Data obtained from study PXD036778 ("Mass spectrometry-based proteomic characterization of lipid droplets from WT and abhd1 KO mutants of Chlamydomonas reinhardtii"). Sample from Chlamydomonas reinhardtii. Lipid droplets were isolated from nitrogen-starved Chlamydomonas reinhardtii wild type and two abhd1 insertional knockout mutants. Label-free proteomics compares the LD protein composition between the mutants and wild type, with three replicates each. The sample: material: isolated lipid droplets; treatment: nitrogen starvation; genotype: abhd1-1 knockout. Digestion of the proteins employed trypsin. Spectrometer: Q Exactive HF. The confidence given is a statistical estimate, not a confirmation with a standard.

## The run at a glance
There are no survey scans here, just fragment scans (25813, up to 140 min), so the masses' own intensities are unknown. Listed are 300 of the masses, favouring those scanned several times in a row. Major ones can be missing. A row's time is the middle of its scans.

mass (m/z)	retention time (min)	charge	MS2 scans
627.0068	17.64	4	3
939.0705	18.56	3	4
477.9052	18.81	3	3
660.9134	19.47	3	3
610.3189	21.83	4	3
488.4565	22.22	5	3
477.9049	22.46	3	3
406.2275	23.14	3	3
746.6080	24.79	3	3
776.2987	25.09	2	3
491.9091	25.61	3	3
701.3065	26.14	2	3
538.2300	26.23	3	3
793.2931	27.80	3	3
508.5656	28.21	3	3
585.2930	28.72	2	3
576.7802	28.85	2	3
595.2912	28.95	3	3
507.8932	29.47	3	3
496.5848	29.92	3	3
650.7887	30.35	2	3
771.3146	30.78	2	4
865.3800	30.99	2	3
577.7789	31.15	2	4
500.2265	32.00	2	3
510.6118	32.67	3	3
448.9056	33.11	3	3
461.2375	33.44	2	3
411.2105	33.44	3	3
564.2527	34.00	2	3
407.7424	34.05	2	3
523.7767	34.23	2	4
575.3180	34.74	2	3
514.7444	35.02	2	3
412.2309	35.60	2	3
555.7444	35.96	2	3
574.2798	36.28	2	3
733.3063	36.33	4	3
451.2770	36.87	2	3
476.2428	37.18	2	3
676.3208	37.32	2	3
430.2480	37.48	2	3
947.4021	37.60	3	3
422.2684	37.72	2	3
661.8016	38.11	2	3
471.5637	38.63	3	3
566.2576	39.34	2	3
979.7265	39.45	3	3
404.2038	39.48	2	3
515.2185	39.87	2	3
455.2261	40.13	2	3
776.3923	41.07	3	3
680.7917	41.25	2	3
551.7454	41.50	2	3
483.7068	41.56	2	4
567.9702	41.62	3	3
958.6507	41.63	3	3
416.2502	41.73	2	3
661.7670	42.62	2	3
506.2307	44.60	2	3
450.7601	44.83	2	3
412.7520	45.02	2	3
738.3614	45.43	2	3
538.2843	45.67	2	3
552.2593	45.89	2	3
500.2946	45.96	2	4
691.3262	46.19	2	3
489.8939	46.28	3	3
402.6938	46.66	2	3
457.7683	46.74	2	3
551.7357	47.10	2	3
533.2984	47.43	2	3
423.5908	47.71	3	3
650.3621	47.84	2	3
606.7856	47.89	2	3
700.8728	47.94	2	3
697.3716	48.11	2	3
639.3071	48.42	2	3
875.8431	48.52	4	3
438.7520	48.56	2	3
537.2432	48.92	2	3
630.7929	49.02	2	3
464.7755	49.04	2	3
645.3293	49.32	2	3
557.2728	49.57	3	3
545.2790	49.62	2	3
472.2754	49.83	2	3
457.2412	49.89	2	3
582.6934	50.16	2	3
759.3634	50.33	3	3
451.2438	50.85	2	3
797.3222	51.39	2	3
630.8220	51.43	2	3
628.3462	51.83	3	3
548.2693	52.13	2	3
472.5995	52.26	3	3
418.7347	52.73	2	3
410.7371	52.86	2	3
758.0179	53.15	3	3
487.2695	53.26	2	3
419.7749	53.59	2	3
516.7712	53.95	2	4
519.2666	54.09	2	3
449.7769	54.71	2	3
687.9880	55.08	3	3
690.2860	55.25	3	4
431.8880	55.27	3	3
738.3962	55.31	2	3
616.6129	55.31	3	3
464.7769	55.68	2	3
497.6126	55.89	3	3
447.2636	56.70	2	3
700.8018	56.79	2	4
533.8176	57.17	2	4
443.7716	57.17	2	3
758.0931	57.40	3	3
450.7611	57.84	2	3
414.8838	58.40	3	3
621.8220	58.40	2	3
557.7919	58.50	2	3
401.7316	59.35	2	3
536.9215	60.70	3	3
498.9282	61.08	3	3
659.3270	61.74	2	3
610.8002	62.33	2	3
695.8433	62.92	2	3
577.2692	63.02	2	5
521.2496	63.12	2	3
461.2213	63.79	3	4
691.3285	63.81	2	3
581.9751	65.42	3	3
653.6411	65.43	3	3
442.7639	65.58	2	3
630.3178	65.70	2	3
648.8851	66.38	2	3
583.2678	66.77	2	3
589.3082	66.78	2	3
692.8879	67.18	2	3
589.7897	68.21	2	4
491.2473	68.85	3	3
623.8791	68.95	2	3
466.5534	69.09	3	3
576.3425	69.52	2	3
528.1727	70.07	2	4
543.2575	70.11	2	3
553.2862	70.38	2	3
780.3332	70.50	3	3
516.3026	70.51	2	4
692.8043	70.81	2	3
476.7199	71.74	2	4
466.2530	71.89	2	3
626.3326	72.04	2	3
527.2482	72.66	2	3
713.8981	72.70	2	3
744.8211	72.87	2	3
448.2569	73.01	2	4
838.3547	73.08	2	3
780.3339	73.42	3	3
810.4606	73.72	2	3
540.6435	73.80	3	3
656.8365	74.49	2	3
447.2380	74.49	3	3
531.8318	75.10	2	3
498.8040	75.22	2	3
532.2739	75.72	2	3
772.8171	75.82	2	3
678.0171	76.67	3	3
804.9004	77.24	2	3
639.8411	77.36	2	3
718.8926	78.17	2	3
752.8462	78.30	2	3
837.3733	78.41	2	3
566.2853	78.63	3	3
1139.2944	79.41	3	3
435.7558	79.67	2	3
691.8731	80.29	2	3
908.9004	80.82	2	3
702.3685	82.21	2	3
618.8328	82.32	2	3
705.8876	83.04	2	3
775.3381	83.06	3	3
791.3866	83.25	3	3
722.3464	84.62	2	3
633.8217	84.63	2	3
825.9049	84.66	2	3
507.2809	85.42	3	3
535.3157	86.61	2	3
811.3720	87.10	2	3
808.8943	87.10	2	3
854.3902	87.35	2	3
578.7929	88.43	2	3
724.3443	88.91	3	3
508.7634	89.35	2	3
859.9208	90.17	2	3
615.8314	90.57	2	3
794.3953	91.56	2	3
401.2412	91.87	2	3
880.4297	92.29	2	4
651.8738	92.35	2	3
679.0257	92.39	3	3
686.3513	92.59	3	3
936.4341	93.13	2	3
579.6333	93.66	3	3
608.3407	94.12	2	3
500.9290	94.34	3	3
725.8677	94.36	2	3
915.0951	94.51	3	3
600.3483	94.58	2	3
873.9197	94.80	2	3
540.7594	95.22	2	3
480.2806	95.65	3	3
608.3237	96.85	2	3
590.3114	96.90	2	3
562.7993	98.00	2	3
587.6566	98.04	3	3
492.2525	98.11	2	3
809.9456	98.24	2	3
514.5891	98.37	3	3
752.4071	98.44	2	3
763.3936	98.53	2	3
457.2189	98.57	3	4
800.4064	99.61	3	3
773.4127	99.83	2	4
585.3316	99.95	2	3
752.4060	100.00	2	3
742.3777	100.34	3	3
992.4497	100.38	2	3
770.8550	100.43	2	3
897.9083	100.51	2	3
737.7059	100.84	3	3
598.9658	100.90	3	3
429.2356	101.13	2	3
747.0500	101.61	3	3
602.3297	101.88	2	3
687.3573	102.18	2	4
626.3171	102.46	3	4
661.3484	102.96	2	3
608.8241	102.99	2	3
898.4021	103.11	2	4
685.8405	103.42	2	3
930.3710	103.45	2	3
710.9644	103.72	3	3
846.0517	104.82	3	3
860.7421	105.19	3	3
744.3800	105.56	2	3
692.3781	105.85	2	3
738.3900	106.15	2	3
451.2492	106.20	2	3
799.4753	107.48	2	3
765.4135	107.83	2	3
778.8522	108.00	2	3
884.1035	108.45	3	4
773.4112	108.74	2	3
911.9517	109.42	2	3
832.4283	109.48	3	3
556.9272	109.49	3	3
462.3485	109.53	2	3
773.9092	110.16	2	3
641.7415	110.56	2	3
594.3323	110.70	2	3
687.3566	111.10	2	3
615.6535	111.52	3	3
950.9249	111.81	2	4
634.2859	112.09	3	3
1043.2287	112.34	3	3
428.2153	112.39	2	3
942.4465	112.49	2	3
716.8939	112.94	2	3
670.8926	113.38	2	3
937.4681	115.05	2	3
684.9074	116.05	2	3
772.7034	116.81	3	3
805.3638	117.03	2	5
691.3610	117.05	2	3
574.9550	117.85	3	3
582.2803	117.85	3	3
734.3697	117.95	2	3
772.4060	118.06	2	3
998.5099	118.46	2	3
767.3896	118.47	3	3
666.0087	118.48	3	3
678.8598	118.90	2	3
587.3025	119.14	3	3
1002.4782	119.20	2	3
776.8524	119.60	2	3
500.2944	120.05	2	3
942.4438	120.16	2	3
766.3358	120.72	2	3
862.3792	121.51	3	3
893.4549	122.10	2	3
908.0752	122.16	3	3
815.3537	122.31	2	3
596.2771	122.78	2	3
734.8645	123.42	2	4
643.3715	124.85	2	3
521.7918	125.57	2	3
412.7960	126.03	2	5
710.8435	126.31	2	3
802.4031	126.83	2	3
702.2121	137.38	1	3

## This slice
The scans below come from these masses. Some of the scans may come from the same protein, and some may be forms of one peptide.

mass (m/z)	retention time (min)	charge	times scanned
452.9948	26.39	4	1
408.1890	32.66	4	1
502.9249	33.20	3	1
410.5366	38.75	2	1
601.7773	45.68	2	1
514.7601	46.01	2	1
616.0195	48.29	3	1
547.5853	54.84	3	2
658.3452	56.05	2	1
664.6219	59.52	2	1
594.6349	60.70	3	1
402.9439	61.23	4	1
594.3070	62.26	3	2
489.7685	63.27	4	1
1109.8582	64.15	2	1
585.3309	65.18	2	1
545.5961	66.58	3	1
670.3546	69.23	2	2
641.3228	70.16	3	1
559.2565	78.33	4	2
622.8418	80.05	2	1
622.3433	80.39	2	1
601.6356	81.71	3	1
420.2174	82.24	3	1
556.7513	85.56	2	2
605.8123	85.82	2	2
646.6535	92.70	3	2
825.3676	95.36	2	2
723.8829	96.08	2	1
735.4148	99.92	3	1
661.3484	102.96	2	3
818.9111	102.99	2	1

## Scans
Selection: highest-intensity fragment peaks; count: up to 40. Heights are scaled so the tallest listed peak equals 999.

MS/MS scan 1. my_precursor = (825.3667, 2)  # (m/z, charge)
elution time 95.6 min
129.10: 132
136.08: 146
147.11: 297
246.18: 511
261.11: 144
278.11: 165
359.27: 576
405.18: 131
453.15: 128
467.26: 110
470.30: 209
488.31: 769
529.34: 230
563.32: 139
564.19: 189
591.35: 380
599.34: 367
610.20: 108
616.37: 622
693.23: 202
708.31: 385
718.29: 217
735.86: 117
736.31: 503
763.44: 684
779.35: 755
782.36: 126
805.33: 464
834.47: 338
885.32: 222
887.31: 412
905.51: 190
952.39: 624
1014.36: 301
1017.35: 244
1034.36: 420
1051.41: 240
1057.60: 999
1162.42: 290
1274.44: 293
Likeliest peptide: YNSSFHC(triox)FQEIVK
Match probability: 90%
From: ADP,ATP carrier protein (ABT, P27080)
Annotated peaks: [(129.10, "y(1)-H2O"), (136.08, "imm Y"), (147.11, "y(1)"), (246.18, "y(2)"), (278.11, "b(2)"), (359.27, "y(3)"), (405.18, "FQE internal"), (470.30, "y(4)-H2O"), (488.31, "y(4)"), (564.19, "HC(triox)FQ internal"), (599.34, "y(5)-NH3"), (616.37, "y(5)"), (708.31, "a(6)"), (718.29, "b(6)-H2O"), (736.31, "b(6)"), (763.44, "y(6)"), (1017.35, "b(8)-NH3"), (1034.36, "b(8)"), (1162.42, "b(9)"), (1274.44, "b(10)-NH3")]

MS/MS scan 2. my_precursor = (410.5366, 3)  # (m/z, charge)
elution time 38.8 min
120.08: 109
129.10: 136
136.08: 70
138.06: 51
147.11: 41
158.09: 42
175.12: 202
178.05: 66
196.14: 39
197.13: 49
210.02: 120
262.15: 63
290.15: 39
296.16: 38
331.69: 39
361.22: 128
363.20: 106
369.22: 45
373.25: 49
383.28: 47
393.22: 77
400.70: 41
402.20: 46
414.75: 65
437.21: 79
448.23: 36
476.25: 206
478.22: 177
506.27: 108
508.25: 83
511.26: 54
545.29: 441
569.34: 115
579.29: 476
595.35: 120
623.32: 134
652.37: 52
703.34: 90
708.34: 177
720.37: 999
Likeliest peptide: AM(ox)YKPFDSVR
Match probability: 99%
From: Putative NADH:ubiquinone oxidoreductase 39 kDa subunit (CHLRE_10g434450v5, Q6V506)
Annotated peaks: [(120.08, "imm F"), (136.08, "imm Y"), (158.09, "y(1)-NH3"), (175.12, "y(1)"), (361.22, "y(3)"), (476.25, "y(4)"), (506.27, "y(8)^2"), (623.32, "y(5)"), (703.34, "y(6)-NH3"), (720.37, "y(6)")]

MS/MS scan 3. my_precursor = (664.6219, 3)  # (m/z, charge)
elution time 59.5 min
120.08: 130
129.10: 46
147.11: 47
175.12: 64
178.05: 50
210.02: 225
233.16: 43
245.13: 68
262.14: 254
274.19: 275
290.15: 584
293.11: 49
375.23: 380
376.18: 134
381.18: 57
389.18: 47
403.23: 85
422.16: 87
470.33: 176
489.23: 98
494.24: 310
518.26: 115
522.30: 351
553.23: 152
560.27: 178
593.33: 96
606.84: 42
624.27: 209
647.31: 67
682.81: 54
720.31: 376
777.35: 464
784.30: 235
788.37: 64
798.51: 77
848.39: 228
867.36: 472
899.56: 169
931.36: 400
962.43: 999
Likeliest peptide: HLGDAPEGANVFC(cam)AGDM(ox)SK
Match probability: 99%
From: Uncharacterized protein (CHLRE_02g075400v5, A0A2K3E051)
Annotated peaks: [(120.08, "imm F"), (129.10, "y(1)-H2O"), (147.11, "y(1)"), (381.18, "y(3)"), (389.18, "b(8)^2"), (489.23, "y(5)-CH4SO"), (494.24, "b(5)"), (553.23, "y(5)"), (560.27, "y(6)-CH4SO"), (624.27, "y(6)"), (777.35, "b(8)"), (784.30, "y(7)"), (848.39, "b(9)"), (867.36, "y(8)-CH4SO"), (931.36, "y(8)"), (962.43, "b(10)")]

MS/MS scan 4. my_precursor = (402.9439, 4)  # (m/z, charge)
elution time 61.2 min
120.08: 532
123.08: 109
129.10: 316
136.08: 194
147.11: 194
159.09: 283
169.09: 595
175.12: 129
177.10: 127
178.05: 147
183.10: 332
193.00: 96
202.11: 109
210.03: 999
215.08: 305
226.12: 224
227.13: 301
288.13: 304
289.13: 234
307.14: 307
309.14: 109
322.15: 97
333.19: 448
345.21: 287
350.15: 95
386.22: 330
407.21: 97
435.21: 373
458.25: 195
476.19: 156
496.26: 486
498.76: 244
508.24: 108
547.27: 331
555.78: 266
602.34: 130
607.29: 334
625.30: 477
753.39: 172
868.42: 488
Likeliest peptide: M(ox)FGFNKDKEYWK
Match probability: 99%
From: ADP,ATP carrier protein (ABT, P27080)
Annotated peaks: [(120.08, "imm F"), (129.10, "y(1)-H2O"), (136.08, "imm Y"), (147.11, "y(1)"), (159.09, "imm W"), (288.13, "b(3)-CH4SO"), (322.15, "YW-CO internal"), (333.19, "y(2)"), (350.15, "YW internal"), (435.21, "b(4)-CH4SO"), (496.26, "y(3)"), (498.76, "y(7)^2"), (547.27, "y(8)-NH3^2"), (555.78, "y(8)^2"), (607.29, "y(4)-H2O"), (625.30, "y(4)"), (753.39, "y(5)"), (868.42, "y(6)")]

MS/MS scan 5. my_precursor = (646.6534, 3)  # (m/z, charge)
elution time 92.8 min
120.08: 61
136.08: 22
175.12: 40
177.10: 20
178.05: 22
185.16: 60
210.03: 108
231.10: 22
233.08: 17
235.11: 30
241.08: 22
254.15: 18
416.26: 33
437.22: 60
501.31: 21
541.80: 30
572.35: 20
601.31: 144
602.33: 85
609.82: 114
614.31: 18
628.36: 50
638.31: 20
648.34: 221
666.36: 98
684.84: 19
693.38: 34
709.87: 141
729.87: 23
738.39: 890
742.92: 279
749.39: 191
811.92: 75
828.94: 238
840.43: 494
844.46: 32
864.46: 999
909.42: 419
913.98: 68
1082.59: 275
Likeliest peptide: EEGFGSLW(diox)RGNTANVIR
Match probability: 85%
Could also be: something else [15%]
From: ADP,ATP carrier protein (ABT, P27080)
Annotated peaks: [(120.08, "imm F"), (175.12, "y(1)"), (231.10, "a(2)"), (241.08, "b(2)-H2O"), (501.31, "y(4)"), (572.35, "y(5)"), (601.31, "y(10)-NH3^2"), (609.82, "y(10)^2"), (666.36, "y(11)^2"), (709.87, "y(12)^2"), (729.87, "y(13)-NH3^2"), (738.39, "y(13)^2"), (811.92, "y(14)^2"), (840.43, "y(15)^2"), (844.46, "y(8)")]

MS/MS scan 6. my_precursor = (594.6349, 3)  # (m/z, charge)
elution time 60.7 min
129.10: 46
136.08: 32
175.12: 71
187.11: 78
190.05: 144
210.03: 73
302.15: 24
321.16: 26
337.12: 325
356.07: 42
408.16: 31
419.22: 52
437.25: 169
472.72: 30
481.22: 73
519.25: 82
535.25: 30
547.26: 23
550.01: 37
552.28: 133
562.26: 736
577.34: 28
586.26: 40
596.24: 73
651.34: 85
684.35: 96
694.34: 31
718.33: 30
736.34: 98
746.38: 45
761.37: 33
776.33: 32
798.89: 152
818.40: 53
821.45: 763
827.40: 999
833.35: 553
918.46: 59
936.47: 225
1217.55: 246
Likeliest peptide: KGGGDRQFN(deam)GLVDVYR
Match probability: 99%
From: ADP,ATP carrier protein (ABT, P27080)
Annotated peaks: [(136.08, "imm Y"), (175.12, "y(1)"), (321.16, "y(2)-NH3"), (437.25, "y(3)"), (472.72, "b(9)-NH3^2"), (481.22, "b(9)^2"), (535.25, "y(4)-NH3"), (547.26, "DRQF internal"), (552.28, "y(4)"), (651.34, "y(5)"), (684.35, "y(11)^2"), (761.37, "y(13)-H2O^2"), (798.89, "y(14)^2"), (818.40, "y(15)-H2O^2"), (821.45, "y(7)"), (827.40, "y(15)^2"), (918.46, "y(8)-H2O"), (936.47, "y(8)")]

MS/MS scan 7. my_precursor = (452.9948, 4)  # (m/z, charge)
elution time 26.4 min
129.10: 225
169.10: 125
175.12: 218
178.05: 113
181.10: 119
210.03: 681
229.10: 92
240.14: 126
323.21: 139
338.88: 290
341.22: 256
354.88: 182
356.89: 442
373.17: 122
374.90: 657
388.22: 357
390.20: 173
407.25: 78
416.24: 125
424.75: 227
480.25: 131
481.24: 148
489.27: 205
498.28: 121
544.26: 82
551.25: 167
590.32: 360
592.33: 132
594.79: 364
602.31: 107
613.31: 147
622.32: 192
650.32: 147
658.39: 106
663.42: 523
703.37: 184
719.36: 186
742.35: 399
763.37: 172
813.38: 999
Likeliest peptide: RLHNAKQEIESINEK
Match probability: 99%
From: Guanylate kinase 1 (CHLRE_09g394102v5, A0A2K3DEF1)
Annotated peaks: [(129.10, "y(1)-H2O"), (373.17, "y(3)-NH3"), (390.20, "y(3)"), (407.25, "b(3)"), (416.24, "b(7)-NH3^2"), (424.75, "b(7)^2"), (480.25, "b(8)-H2O^2"), (481.24, "y(8)^2"), (489.27, "b(8)^2"), (590.32, "y(5)"), (592.33, "b(5)"), (719.36, "y(6)")]

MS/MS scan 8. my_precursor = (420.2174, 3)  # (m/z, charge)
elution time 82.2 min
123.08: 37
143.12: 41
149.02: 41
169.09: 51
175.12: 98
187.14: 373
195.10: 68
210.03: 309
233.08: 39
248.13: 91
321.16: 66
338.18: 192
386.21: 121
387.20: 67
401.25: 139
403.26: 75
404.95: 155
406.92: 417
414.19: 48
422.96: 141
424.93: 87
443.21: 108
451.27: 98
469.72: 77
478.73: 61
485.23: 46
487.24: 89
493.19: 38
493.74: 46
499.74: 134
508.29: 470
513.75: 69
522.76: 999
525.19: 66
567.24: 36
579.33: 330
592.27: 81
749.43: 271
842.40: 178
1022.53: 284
Likeliest peptide: TIASDGIAGLYR plus a sodium ion in place of a proton (+21.982 Da), site not determined
Match probability: 90%
From: ADP,ATP carrier protein (ABT, P27080)
Annotated peaks: [(175.12, "y(1)"), (187.14, "a(2)"), (321.16, "y(2)-NH3"), (338.18, "y(2)"), (451.27, "y(3)"), (478.73, "y(9)-NH3^2"), (487.24, "y(9)^2"), (508.29, "y(4)"), (513.75, "y(10)-H2O^2"), (522.76, "y(10)^2"), (567.24, "b(6)"), (579.33, "y(5)"), (749.43, "y(7)")]

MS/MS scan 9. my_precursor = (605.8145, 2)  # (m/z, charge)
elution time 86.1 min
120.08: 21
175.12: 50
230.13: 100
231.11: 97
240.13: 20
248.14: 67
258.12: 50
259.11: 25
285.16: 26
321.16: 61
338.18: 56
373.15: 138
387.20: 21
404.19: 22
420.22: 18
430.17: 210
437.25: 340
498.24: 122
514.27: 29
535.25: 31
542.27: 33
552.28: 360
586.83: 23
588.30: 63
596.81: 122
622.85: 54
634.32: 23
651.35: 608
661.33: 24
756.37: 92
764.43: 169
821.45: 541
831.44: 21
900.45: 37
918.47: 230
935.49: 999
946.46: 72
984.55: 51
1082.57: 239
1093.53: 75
Against scan 6, this peptide measures about 571.27 Da lighter. Shared peaks include that scan's y(1), y(3), y(4), y(5) and y(7).
Likeliest peptide: QFNGLVDVYR
Match probability: 99%
From: ADP,ATP carrier protein (ABT, P27080)
Annotated peaks: [(120.08, "imm F"), (175.12, "y(1)"), (248.14, "a(2)"), (258.12, "b(2)-H2O"), (259.11, "b(2)-NH3"), (285.16, "NGL internal"), (321.16, "y(2)-NH3"), (338.18, "y(2)"), (373.15, "b(3)-NH3"), (420.22, "y(3)-NH3"), (430.17, "b(4)-NH3"), (437.25, "y(3)"), (535.25, "y(4)-NH3"), (542.27, "b(5)-H2O"), (552.28, "y(4)"), (596.81, "precursor-H2O^2"), (634.32, "y(5)-NH3"), (651.35, "y(5)"), (756.37, "b(7)-H2O"), (764.43, "y(6)"), (821.45, "y(7)"), (918.47, "y(8)-NH3"), (935.49, "y(8)"), (1082.57, "y(9)")]

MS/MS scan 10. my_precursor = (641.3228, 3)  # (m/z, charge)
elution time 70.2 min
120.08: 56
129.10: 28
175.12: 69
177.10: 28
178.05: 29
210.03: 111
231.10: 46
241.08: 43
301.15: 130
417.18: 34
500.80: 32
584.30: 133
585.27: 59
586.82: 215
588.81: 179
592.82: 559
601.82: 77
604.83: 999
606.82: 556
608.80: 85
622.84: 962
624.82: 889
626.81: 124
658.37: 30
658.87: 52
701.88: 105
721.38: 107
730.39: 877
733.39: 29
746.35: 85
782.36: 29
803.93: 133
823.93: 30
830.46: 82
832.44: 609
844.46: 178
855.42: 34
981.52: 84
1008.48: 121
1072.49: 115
Relative to scan 5, the neutral mass is about 15.99 Da lighter. The peaks in common include scan 5's y(1) and y(8). Moved by the same mass, divided by the ion's charge: scan 5's y(10)^2 to 601.82, y(11)^2 to 658.37, y(12)^2 to 701.88, y(13)^2 to 730.39, y(14)^2 to 803.93.
Likeliest peptide: EEGFGSLW(ox)RGNTANVIR
Match probability: 75%
Could also be: something else [25%]
From: ADP,ATP carrier protein (ABT, P27080), if the peptide is right
Annotated peaks: [(120.08, "imm F"), (175.12, "y(1)"), (231.10, "a(2)"), (241.08, "b(2)-H2O"), (592.82, "y(10)-H2O^2"), (601.82, "y(10)^2"), (658.37, "y(11)^2"), (701.88, "y(12)^2"), (721.38, "y(13)-H2O^2"), (730.39, "y(13)^2"), (803.93, "y(14)^2"), (823.93, "y(15)-NH3^2"), (832.44, "y(15)^2"), (844.46, "y(8)")]

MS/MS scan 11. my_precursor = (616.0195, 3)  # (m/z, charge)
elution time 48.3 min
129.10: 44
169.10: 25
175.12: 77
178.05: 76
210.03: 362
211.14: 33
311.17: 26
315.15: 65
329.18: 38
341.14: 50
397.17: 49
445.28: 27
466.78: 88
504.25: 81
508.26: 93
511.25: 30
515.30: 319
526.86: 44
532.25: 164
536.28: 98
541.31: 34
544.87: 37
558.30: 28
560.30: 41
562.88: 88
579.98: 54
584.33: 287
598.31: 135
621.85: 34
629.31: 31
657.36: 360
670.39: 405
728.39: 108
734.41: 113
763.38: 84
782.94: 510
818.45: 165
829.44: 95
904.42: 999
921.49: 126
Likeliest peptide: LPAPGAPAAAPPPAPAPARR
Match probability: 90%
From: Endonuclease/exonuclease/phosphatase domain-containing protein (CHLRE_09g401145v5, A0A2K3DEZ7)
Annotated peaks: [(175.12, "y(1)"), (211.14, "b(2)"), (311.17, "APAA internal"), (466.78, "y(9)^2"), (515.30, "y(10)^2"), (621.85, "y(13)^2"), (670.39, "y(14)^2"), (734.41, "y(16)^2"), (782.94, "y(17)^2"), (818.45, "y(18)^2")]
Probable second peptide in the scan: STRYPPSDITAPDGAVAK (3+), giving y(5) 445.28, y(6) 560.30, y(7) 657.36, y(8) 728.39, y(9) 829.44, b(8) 904.42

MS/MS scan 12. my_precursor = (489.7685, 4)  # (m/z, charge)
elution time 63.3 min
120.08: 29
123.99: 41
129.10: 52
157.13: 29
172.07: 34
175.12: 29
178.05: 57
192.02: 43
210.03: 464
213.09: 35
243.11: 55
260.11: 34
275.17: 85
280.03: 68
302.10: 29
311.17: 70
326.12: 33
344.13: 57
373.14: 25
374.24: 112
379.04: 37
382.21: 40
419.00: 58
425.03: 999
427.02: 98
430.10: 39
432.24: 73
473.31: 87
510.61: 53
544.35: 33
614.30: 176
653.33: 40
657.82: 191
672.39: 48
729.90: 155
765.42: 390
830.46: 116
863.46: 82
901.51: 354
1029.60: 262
Likeliest peptide: AGNALADDAKKAANTAVVGAK
Match probability: 99%
From: Uncharacterized protein (CHLRE_02g075400v5, A0A2K3E051)
Annotated peaks: [(129.10, "y(1)-H2O"), (243.11, "b(3)"), (275.17, "y(3)"), (302.10, "ADD internal"), (373.14, "ADDA internal"), (374.24, "y(4)"), (473.31, "y(5)"), (510.61, "y(16)^3"), (544.35, "y(6)"), (672.39, "y(14)^2"), (729.90, "y(15)^2"), (765.42, "y(16)^2"), (830.46, "y(9)"), (901.51, "y(10)"), (1029.60, "y(11)")]

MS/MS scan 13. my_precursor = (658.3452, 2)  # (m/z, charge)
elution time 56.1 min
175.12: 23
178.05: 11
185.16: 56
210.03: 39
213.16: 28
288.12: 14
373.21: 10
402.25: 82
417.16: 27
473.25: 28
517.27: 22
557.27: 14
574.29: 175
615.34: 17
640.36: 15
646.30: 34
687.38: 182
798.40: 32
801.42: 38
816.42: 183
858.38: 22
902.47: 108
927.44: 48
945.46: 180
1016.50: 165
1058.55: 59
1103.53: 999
Likeliest peptide: LVSAEEIGDVQR
Match probability: 99%
From: Uncharacterized protein (CHLRE_17g705000v5, A8IPQ9)
Annotated peaks: [(175.12, "y(1)"), (185.16, "a(2)"), (213.16, "b(2)"), (288.12, "SAE internal"), (402.25, "y(3)"), (417.16, "SAEE internal"), (517.27, "y(4)"), (557.27, "y(5)-NH3"), (574.29, "y(5)"), (687.38, "y(6)"), (798.40, "y(7)-H2O"), (816.42, "y(7)"), (945.46, "y(8)"), (1016.50, "y(9)"), (1103.53, "y(10)")]

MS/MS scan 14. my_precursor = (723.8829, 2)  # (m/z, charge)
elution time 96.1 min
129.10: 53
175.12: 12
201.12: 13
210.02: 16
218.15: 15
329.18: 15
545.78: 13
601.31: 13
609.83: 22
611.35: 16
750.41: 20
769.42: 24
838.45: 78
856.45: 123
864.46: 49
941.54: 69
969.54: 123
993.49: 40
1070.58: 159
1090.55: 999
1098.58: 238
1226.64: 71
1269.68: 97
Likeliest peptide: DLKPENFLLSDR
Match probability: 99%
From: Uncharacterized protein (CHLRE_17g705000v5, A8IPQ9)
Annotated peaks: [(175.12, "y(1)"), (201.12, "a(2)"), (545.78, "y(9)^2"), (601.31, "y(10)-NH3^2"), (609.83, "y(10)^2"), (750.41, "y(6)"), (864.46, "y(7)"), (993.49, "y(8)"), (1070.58, "b(9)"), (1090.55, "y(9)")]

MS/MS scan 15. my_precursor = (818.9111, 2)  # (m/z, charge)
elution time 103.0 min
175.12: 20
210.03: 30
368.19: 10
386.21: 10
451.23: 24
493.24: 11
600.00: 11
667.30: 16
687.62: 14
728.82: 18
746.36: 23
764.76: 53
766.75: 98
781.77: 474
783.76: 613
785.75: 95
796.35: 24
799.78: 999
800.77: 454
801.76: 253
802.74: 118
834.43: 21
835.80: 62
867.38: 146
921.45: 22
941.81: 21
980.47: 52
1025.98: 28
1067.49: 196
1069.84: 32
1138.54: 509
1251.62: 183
Likeliest peptide: IGSQIASLAETDFER
Match probability: 99%
From: Uncharacterized protein (CHLRE_10g443350v5, A0A2K3DAN2)
Annotated peaks: [(175.12, "y(1)"), (368.19, "b(4)-H2O"), (386.21, "b(4)"), (451.23, "y(3)"), (667.30, "y(5)"), (796.35, "y(6)"), (867.38, "y(7)"), (980.47, "y(8)"), (1067.49, "y(9)"), (1138.54, "y(10)"), (1251.62, "y(11)")]

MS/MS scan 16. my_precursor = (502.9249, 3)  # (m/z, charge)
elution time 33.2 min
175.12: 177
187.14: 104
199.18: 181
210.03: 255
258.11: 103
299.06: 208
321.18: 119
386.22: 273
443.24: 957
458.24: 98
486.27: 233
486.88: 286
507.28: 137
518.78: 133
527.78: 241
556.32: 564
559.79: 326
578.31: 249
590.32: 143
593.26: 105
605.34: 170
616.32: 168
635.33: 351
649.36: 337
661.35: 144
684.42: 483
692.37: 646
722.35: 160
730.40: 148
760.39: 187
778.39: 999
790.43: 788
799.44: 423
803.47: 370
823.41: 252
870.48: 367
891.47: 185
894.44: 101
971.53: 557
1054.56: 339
Likeliest peptide: SSTLM(ox)TADKLGPGGR
Match probability: 99%
From: Putative NADH:ubiquinone oxidoreductase 39 kDa subunit (CHLRE_10g434450v5, Q6V506)
Annotated peaks: [(175.12, "y(1)"), (258.11, "b(3)-H2O"), (386.22, "y(4)"), (443.24, "y(5)"), (486.27, "y(10)^2"), (527.78, "y(11)-CH4SO^2"), (556.32, "y(6)"), (559.79, "y(11)^2"), (616.32, "y(12)^2"), (684.42, "y(7)"), (799.44, "y(8)"), (870.48, "y(9)"), (971.53, "y(10)"), (1054.56, "y(11)-CH4SO")]

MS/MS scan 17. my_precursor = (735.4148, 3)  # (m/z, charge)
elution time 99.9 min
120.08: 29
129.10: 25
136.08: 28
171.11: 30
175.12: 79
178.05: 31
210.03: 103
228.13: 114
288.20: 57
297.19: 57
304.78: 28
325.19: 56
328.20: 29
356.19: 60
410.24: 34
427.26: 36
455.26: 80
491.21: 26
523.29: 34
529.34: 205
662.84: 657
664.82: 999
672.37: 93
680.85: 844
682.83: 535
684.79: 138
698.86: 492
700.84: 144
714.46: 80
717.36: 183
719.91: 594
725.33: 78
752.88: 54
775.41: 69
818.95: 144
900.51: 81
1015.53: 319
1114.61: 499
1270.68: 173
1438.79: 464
Likeliest peptide: AGVVGAIPTPAGVVDADGKPLTAK
Match probability: 90%
From: 3-oxo-5-alpha-steroid 4-dehydrogenase C-terminal domain-containing protein (CHLRE_17g720950v5, A8J6E6)
Annotated peaks: [(129.10, "y(1)-H2O"), (228.13, "b(3)"), (325.19, "PAGV internal"), (427.26, "a(6)"), (455.26, "b(6)"), (523.29, "PTPAGV internal"), (529.34, "y(5)"), (714.46, "y(7)"), (719.91, "y(15)^2"), (818.95, "y(17)^2"), (900.51, "y(9)"), (1015.53, "y(10)"), (1114.61, "y(11)"), (1270.68, "y(13)"), (1438.79, "y(15)")]

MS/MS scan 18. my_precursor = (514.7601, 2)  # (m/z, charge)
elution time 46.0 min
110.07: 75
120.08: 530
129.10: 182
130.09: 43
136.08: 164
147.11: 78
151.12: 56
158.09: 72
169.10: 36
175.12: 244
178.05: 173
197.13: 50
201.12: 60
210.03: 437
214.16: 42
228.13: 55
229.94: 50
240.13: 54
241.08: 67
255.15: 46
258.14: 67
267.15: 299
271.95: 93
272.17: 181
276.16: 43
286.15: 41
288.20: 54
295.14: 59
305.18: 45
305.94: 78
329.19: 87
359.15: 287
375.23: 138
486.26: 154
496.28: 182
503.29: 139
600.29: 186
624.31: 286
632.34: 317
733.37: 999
Likeliest peptide: unassigned

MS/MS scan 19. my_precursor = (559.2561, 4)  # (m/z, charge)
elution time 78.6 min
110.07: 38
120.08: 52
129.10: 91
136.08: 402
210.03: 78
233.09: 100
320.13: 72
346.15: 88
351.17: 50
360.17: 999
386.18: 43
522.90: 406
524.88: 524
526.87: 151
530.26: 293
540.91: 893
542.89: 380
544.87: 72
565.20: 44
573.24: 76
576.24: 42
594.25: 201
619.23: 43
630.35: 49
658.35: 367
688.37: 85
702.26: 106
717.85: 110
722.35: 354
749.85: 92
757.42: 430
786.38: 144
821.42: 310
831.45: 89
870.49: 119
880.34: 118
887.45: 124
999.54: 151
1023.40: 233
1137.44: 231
Likeliest peptide: YNSSFHC(cam)FQEIVKNEGM(ox)K
Match probability: 90%
From: ADP,ATP carrier protein (ABT, P27080)
Annotated peaks: [(110.07, "imm H"), (120.08, "imm F"), (129.10, "y(1)-H2O"), (136.08, "imm Y"), (351.17, "y(3)"), (530.26, "y(5)-CH4SO"), (576.24, "y(5)-H2O"), (594.25, "y(5)"), (658.35, "y(6)-CH4SO"), (722.35, "y(6)"), (749.85, "y(12)^2"), (757.42, "y(7)-CH4SO"), (821.42, "y(7)")]

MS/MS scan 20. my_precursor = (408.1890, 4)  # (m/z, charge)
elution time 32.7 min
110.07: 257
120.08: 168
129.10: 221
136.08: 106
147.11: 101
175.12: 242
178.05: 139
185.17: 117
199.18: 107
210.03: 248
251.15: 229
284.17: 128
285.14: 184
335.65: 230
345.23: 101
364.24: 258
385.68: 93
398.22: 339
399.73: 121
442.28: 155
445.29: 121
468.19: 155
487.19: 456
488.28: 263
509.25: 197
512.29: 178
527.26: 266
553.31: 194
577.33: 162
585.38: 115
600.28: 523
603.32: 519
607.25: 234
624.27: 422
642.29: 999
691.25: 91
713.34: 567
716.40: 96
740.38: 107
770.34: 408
Likeliest peptide: LIHFSDM(ox)GADENHK
Match probability: 99%
From: Putative NADH:ubiquinone oxidoreductase 39 kDa subunit (CHLRE_10g434450v5, Q6V506)
Annotated peaks: [(110.07, "imm H"), (120.08, "imm F"), (129.10, "y(1)-H2O"), (147.11, "y(1)"), (199.18, "a(2)"), (284.17, "y(2)"), (364.24, "b(3)"), (385.68, "y(7)^2"), (398.22, "y(3)"), (487.19, "HFSD internal"), (509.25, "y(4)-H2O"), (527.26, "y(4)"), (624.27, "y(5)-H2O"), (642.29, "y(5)"), (770.34, "y(7)")]

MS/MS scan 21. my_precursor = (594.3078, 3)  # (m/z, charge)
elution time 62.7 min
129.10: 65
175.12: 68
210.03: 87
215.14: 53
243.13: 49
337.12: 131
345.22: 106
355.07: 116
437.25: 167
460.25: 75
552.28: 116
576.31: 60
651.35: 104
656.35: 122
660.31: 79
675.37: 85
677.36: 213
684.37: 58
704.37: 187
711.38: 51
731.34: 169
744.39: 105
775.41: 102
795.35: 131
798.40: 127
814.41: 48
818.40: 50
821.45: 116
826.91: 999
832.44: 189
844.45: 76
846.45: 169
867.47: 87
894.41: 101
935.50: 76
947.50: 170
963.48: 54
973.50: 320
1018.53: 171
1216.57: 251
Relative to scan 6, the neutral mass is about 0.98 Da lighter. The peaks in common include that scan's y(1), y(3), y(4), y(5) and y(7). Moved by the same mass, divided by the ion's charge: that scan's y(8) to 935.50, y(14)^2 to 798.40, y(15)^2 to 826.91.
Likeliest peptide: KGGGDRQFNGLVDVYR
Match probability: 99%
From: ADP,ATP carrier protein (ABT, P27080)
Annotated peaks: [(175.12, "y(1)"), (437.25, "y(3)"), (552.28, "y(4)"), (651.35, "y(5)"), (798.40, "y(14)^2"), (818.40, "y(15)-NH3^2"), (821.45, "y(7)"), (826.91, "y(15)^2"), (935.50, "y(8)")]

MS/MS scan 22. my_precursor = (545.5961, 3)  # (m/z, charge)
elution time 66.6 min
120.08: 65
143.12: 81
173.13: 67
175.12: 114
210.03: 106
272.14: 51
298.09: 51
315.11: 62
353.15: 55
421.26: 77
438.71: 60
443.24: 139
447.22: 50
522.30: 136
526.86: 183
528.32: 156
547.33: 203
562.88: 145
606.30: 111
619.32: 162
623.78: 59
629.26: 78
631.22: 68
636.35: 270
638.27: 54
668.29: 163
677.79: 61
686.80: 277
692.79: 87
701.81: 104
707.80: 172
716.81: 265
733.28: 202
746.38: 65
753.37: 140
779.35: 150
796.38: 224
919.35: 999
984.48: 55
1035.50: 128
Likeliest peptide: STSLFDNDM(ox)SKFVK
Match probability: 60%
Could also be: something else [40%]
From: Uncharacterized protein (CHLRE_10g418450v5, A0A2K3D902), if the peptide is right
Annotated peaks: [(120.08, "imm F"), (686.80, "b(12)-NH3^2"), (984.48, "y(8)"), (1035.50, "y(9)-CH4SO")]

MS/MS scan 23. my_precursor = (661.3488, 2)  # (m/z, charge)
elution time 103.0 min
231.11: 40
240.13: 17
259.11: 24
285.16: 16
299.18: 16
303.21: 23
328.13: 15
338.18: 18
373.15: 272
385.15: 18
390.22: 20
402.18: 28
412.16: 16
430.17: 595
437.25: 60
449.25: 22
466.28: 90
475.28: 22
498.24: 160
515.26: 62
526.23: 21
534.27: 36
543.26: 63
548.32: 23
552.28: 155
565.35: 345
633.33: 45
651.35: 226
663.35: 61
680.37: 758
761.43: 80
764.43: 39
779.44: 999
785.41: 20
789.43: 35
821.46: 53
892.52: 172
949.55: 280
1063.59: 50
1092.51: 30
Likeliest peptide: (pyro)-QFNGLVDVYRK
Match probability: 99%
From: ADP,ATP carrier protein (ABT, P27080)
Annotated peaks: [(231.11, "a(2)"), (259.11, "b(2)"), (285.16, "NGL internal"), (303.21, "y(2)"), (373.15, "b(3)"), (390.22, "y(6)^2"), (402.18, "a(4)"), (412.16, "b(4)-H2O"), (430.17, "b(4)"), (449.25, "y(3)-NH3"), (466.28, "y(3)"), (475.28, "y(8)^2"), (515.26, "a(5)"), (526.23, "b(5)-NH3"), (534.27, "DVYR internal"), (543.26, "b(5)"), (548.32, "y(4)-NH3"), (565.35, "y(4)"), (663.35, "y(5)-NH3"), (680.37, "y(5)"), (761.43, "y(6)-H2O"), (779.44, "y(6)"), (892.52, "y(7)"), (949.55, "y(8)"), (1063.59, "y(9)")]

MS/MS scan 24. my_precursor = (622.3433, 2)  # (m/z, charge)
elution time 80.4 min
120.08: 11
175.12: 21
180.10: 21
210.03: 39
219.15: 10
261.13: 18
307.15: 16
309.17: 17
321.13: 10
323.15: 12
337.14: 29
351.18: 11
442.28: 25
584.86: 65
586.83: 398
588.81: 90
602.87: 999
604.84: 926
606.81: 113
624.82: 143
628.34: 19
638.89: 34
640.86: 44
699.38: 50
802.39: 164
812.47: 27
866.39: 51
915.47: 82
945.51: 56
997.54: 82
Likeliest peptide: VFGQLAADVAPR
Match probability: 90%
From: Uncharacterized protein (CHLRE_17g739350v5, A0A2K3CRM0)
Annotated peaks: [(120.08, "imm F"), (175.12, "y(1)"), (219.15, "a(2)"), (442.28, "y(4)"), (628.34, "y(6)"), (699.38, "y(7)"), (812.47, "y(8)"), (997.54, "y(10)")]

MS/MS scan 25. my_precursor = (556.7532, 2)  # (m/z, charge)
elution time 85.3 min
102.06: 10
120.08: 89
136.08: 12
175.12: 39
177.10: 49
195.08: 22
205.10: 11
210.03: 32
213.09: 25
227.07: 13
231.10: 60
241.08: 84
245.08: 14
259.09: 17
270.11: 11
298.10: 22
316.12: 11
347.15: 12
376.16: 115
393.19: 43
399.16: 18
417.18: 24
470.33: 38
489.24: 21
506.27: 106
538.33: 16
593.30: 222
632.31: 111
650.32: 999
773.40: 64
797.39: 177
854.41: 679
Likeliest peptide: EEGFGSLW(diox)R
Match probability: 90%
From: ADP,ATP carrier protein (ABT, P27080)
Annotated peaks: [(102.06, "a(1)"), (120.08, "imm F"), (175.12, "y(1)"), (177.10, "GF-CO internal"), (205.10, "GF internal"), (231.10, "a(2)"), (241.08, "b(2)-H2O"), (259.09, "b(2)"), (298.10, "b(3)-H2O"), (316.12, "b(3)"), (376.16, "y(2)-NH3"), (393.19, "y(2)"), (489.24, "y(3)-NH3"), (506.27, "y(3)"), (593.30, "y(4)"), (632.31, "y(5)-H2O"), (650.32, "y(5)"), (797.39, "y(6)"), (854.41, "y(7)")]

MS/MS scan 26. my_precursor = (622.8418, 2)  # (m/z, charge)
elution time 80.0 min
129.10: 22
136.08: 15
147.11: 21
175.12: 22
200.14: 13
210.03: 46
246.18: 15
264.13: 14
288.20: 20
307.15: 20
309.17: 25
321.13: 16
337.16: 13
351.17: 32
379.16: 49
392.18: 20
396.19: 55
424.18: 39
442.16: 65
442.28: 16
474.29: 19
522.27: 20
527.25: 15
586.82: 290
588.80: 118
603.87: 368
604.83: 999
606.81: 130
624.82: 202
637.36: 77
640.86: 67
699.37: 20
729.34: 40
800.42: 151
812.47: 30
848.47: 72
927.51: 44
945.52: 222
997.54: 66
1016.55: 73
Likeliest peptide: VFGQLAADVAPR selected as M+1
Match probability: 65%
Could also be: something else [35%]
From: Uncharacterized protein (CHLRE_17g739350v5, A0A2K3CRM0), if the peptide is right
Annotated peaks: [(175.12, "y(1)"), (442.28, "y(4)"), (699.37, "y(7)"), (812.47, "y(8)"), (997.54, "y(10)")]

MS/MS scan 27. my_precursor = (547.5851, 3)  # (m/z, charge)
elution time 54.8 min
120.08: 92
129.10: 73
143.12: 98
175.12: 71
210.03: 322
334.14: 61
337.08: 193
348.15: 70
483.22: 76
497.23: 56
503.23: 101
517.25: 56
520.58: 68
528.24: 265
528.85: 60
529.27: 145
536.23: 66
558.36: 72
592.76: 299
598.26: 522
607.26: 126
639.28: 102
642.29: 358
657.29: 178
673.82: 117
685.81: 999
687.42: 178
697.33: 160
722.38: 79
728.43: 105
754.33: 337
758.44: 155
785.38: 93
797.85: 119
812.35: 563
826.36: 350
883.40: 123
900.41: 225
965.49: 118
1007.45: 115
Likeliest peptide: M(ox)FGFNKDKEYW(diox)K
Match probability: 40%
Could also be: something else [60%]
From: ADP,ATP carrier protein (ABT, P27080), if the peptide is right
Annotated peaks: [(120.08, "imm F"), (129.10, "y(1)-H2O"), (348.15, "y(2)-NH3"), (528.24, "y(3)"), (639.28, "y(4)-H2O"), (657.29, "y(4)"), (673.82, "y(10)^2"), (785.38, "y(5)"), (900.41, "y(6)")]

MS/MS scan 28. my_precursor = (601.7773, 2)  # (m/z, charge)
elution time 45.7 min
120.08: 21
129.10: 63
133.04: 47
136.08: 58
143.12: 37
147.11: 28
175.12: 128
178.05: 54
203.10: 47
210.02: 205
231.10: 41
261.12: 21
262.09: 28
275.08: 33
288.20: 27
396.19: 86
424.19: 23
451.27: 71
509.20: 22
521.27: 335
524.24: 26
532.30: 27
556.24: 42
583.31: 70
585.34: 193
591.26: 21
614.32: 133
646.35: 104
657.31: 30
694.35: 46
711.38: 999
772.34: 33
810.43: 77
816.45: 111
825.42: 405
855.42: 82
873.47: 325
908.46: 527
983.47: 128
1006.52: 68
Likeliest peptide: TEM(ox)NPYYLR
Match probability: 99%
From: Uncharacterized protein (CHLRE_13g607550v5, A0A2K3D1K4)
Annotated peaks: [(136.08, "imm Y"), (175.12, "y(1)"), (203.10, "a(2)"), (231.10, "b(2)"), (261.12, "PY internal"), (262.09, "M(ox)N internal"), (288.20, "y(2)"), (424.19, "PYY internal"), (451.27, "y(3)"), (614.32, "y(4)"), (694.35, "y(5)-NH3"), (711.38, "y(5)"), (825.42, "y(6)"), (908.46, "y(7)-CH4SO")]

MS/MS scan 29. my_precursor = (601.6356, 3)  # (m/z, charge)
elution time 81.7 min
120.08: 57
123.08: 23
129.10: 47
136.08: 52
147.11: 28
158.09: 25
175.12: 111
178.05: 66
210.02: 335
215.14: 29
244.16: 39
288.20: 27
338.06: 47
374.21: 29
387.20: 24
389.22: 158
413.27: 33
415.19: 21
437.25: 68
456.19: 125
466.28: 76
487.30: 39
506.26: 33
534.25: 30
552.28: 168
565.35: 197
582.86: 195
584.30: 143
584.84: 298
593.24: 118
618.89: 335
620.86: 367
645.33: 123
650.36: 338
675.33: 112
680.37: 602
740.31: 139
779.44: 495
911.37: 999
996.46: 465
Against scan 23, this peptide measures about 481.20 Da heavier. Recurring here: that scan's y(3), y(4), y(5) and y(6). Shifted by that mass: that scan's b(2) to 740.31 (b(7) here), b(4) to 911.37 (b(9) here).
Likeliest peptide: GGGDRQFNGLVDVYRK + a sodium ion in place of a proton (+21.982 Da) (site open)
Match probability: 90%
From: ADP,ATP carrier protein (ABT, P27080)
Annotated peaks: [(120.08, "imm F"), (129.10, "y(1)-H2O"), (136.08, "imm Y"), (147.11, "y(1)"), (456.19, "b(9)^2"), (466.28, "y(3)"), (565.35, "y(4)"), (593.24, "b(6)"), (680.37, "y(5)"), (740.31, "b(7)"), (779.44, "y(6)"), (911.37, "b(9)")]

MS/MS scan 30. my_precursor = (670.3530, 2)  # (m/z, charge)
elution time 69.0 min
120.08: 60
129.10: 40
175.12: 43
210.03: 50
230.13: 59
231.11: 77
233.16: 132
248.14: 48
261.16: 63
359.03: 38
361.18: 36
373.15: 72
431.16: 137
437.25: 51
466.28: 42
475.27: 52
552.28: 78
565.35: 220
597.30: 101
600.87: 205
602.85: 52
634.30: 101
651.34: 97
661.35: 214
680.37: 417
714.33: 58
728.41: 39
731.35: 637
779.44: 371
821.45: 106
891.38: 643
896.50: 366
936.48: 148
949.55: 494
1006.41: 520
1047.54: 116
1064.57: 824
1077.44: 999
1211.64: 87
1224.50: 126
Against scan 23, the neutral mass is about 18.01 Da heavier. Shared peaks include that scan's y(3), y(4), y(5), y(6), y(8) and y(8)^2.
Likeliest peptide: QFN(deam)GLVDVYRK
Match probability: 99%
From: ADP,ATP carrier protein (ABT, P27080)
Annotated peaks: [(120.08, "imm F"), (129.10, "y(1)-H2O"), (248.14, "a(2)"), (373.15, "b(3)-H2O"), (431.16, "b(4)-NH3"), (466.28, "y(3)"), (475.27, "y(8)^2"), (565.35, "y(4)"), (597.30, "b(10)^2"), (661.35, "precursor-H2O^2"), (680.37, "y(5)"), (779.44, "y(6)"), (949.55, "y(8)"), (1047.54, "y(9)-NH3"), (1064.57, "y(9)"), (1211.64, "y(10)")]

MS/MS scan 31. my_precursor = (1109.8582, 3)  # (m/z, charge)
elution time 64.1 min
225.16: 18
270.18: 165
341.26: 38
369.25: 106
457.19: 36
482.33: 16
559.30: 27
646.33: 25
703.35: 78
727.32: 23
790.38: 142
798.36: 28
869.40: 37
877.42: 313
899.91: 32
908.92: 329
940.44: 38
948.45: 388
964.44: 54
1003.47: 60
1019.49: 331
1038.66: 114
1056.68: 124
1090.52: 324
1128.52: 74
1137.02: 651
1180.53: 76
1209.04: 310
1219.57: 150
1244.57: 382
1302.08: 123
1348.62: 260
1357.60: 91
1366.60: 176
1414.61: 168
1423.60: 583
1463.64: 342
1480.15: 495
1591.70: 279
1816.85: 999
Likeliest peptide: GVLVINEDAGSPTEEPKQDEEAAASSGSGAQQR
Match probability: 99%
From: Uncharacterized protein (CHLRE_13g607550v5, A0A2K3D1K4)
Annotated peaks: [(270.18, "b(3)"), (341.26, "a(4)"), (369.25, "b(4)"), (457.19, "PTEE internal"), (482.33, "b(5)"), (559.30, "y(5)"), (646.33, "y(6)"), (703.35, "y(7)"), (727.32, "PKQDEE internal"), (790.38, "y(8)"), (877.42, "y(9)"), (908.92, "y(18)^2"), (948.45, "y(10)"), (964.44, "y(19)-H2O^2"), (1019.49, "y(11)"), (1090.52, "y(12)"), (1137.02, "y(22)^2"), (1180.53, "y(23)^2"), (1209.04, "y(24)^2"), (1219.57, "y(13)"), (1244.57, "y(25)^2"), (1302.08, "y(26)^2"), (1348.62, "y(14)"), (1357.60, "y(27)-H2O^2"), (1366.60, "y(27)^2"), (1414.61, "y(28)-H2O^2"), (1463.64, "y(15)"), (1480.15, "y(29)^2"), (1591.70, "y(16)"), (1816.85, "y(18)")]

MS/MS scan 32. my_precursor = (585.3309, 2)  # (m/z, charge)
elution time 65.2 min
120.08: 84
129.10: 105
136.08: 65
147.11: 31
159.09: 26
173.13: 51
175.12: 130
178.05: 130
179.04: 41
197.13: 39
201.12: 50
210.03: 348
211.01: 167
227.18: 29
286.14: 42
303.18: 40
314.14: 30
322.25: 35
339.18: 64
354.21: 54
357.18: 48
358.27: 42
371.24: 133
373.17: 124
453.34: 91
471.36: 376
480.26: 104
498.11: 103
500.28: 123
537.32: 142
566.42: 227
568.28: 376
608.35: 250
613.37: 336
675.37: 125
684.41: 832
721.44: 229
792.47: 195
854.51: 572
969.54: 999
Likeliest peptide: VTDGLAIEPVR
Match probability: 99%
From: Putative NADH:ubiquinone oxidoreductase 39 kDa subunit (CHLRE_10g434450v5, Q6V506)
Annotated peaks: [(173.13, "a(2)"), (175.12, "y(1)"), (197.13, "PV internal"), (201.12, "b(2)"), (286.14, "DGL internal"), (354.21, "y(3)-NH3"), (357.18, "DGLA internal"), (371.24, "y(3)"), (373.17, "b(4)"), (500.28, "y(4)"), (613.37, "y(5)"), (684.41, "y(6)"), (854.51, "y(8)"), (969.54, "y(9)")]

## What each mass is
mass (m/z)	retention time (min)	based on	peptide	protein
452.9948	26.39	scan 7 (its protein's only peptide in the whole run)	RLHNAKQEIESINEK	Guanylate kinase 1 (A0A2K3DEF1) (rests on one peptide)
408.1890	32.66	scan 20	LIHFSDM(ox)GADENHK	Putative NADH:ubiquinone oxidoreductase 39 kDa subunit (Q6V506)
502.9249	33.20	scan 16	SSTLM(ox)TADKLGPGGR	Putative NADH:ubiquinone oxidoreductase 39 kDa subunit (Q6V506)
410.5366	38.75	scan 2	AM(ox)YKPFDSVR	Putative NADH:ubiquinone oxidoreductase 39 kDa subunit (Q6V506)
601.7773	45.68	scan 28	TEM(ox)NPYYLR	Uncharacterized protein (A0A2K3D1K4)
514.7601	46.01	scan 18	unknown	-
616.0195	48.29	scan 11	LPAPGAPAAAPPPAPAPARR	Endonuclease/exonuclease/phosphatase domain-containing protein (A0A2K3DEZ7)
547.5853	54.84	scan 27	M(ox)FGFNKDKEYW(diox)K (only a guess)	ABT, if the peptide is right
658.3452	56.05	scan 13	LVSAEEIGDVQR	Uncharacterized protein (A8IPQ9)
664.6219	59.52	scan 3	HLGDAPEGANVFC(cam)AGDM(ox)SK	Uncharacterized protein (A0A2K3E051)
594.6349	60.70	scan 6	KGGGDRQFN(deam)GLVDVYR	ABT
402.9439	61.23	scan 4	M(ox)FGFNKDKEYWK	ABT
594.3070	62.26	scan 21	KGGGDRQFNGLVDVYR	ABT
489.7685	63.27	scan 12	AGNALADDAKKAANTAVVGAK	Uncharacterized protein (A0A2K3E051)
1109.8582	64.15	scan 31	GVLVINEDAGSPTEEPKQDEEAAASSGSGAQQR	Uncharacterized protein (A0A2K3D1K4)
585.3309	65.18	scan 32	VTDGLAIEPVR	Putative NADH:ubiquinone oxidoreductase 39 kDa subunit (Q6V506)
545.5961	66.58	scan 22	STSLFDNDM(ox)SKFVK (uncertain)	Uncharacterized protein (A0A2K3D902), if the peptide is right
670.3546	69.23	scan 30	QFN(deam)GLVDVYRK	ABT
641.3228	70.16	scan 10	EEGFGSLW(ox)RGNTANVIR (uncertain)	ABT, if the peptide is right
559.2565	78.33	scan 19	YNSSFHC(cam)FQEIVKNEGM(ox)K	ABT
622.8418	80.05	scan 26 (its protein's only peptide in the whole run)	VFGQLAADVAPR selected as M+1 (uncertain)	Uncharacterized protein (A0A2K3CRM0), if the peptide is right (rests on one peptide)
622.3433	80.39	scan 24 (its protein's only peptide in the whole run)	VFGQLAADVAPR	Uncharacterized protein (A0A2K3CRM0) (rests on one peptide)
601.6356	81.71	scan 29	GGGDRQFNGLVDVYRK and a sodium ion in place of a proton (+21.982 Da), position not fixed by the fragments	ABT
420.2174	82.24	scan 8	TIASDGIAGLYR plus a sodium ion in place of a proton (+21.982 Da), site not determined	ABT
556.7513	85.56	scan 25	EEGFGSLW(diox)R	ABT
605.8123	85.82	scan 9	QFNGLVDVYR	ABT
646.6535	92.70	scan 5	EEGFGSLW(diox)RGNTANVIR	ABT
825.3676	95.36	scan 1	YNSSFHC(triox)FQEIVK	ABT
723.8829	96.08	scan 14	DLKPENFLLSDR	Uncharacterized protein (A8IPQ9)
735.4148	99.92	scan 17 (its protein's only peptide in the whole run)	AGVVGAIPTPAGVVDADGKPLTAK	3-oxo-5-alpha-steroid 4-dehydrogenase C-terminal domain-containing protein (A8J6E6) (rests on one peptide)
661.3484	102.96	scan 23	(pyro)-QFNGLVDVYRK	ABT
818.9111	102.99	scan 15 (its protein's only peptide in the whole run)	IGSQIASLAETDFER	Uncharacterized protein (A0A2K3DAN2) (rests on one peptide)

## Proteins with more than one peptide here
- Scans 1, 4, 5, 6, 8, 9, 19, 21, 23, 25, 29 and 30: 10 peptides of ADP,ATP carrier protein (ABT, P27080). These scans cover residues 65-81, 99-110, 149-177 and 251-268 of its 308 residues. Scans 10 and 27 may belong here too.
- Scans 2, 16, 20 and 32: 4 peptides of Putative NADH:ubiquinone oxidoreductase 39 kDa subunit (CHLRE_10g434450v5, Q6V506). These scans cover residues 34-48, 166-179, 303-312 and 356-366 of its 397 residues.
- Scans 3 and 12: 2 peptides of Uncharacterized protein (CHLRE_02g075400v5, A0A2K3E051). These scans cover residues 39-57 and 134-154 of its 220 residues.
- Scans 13 and 14: 2 peptides of Uncharacterized protein (CHLRE_17g705000v5, A8IPQ9). These scans cover residues 207-218 and 295-306 of its 613 residues.
- Scans 28 and 31: 2 peptides of Uncharacterized protein (CHLRE_13g607550v5, A0A2K3D1K4). These scans cover residues 225-233 and 301-333 of its 335 residues.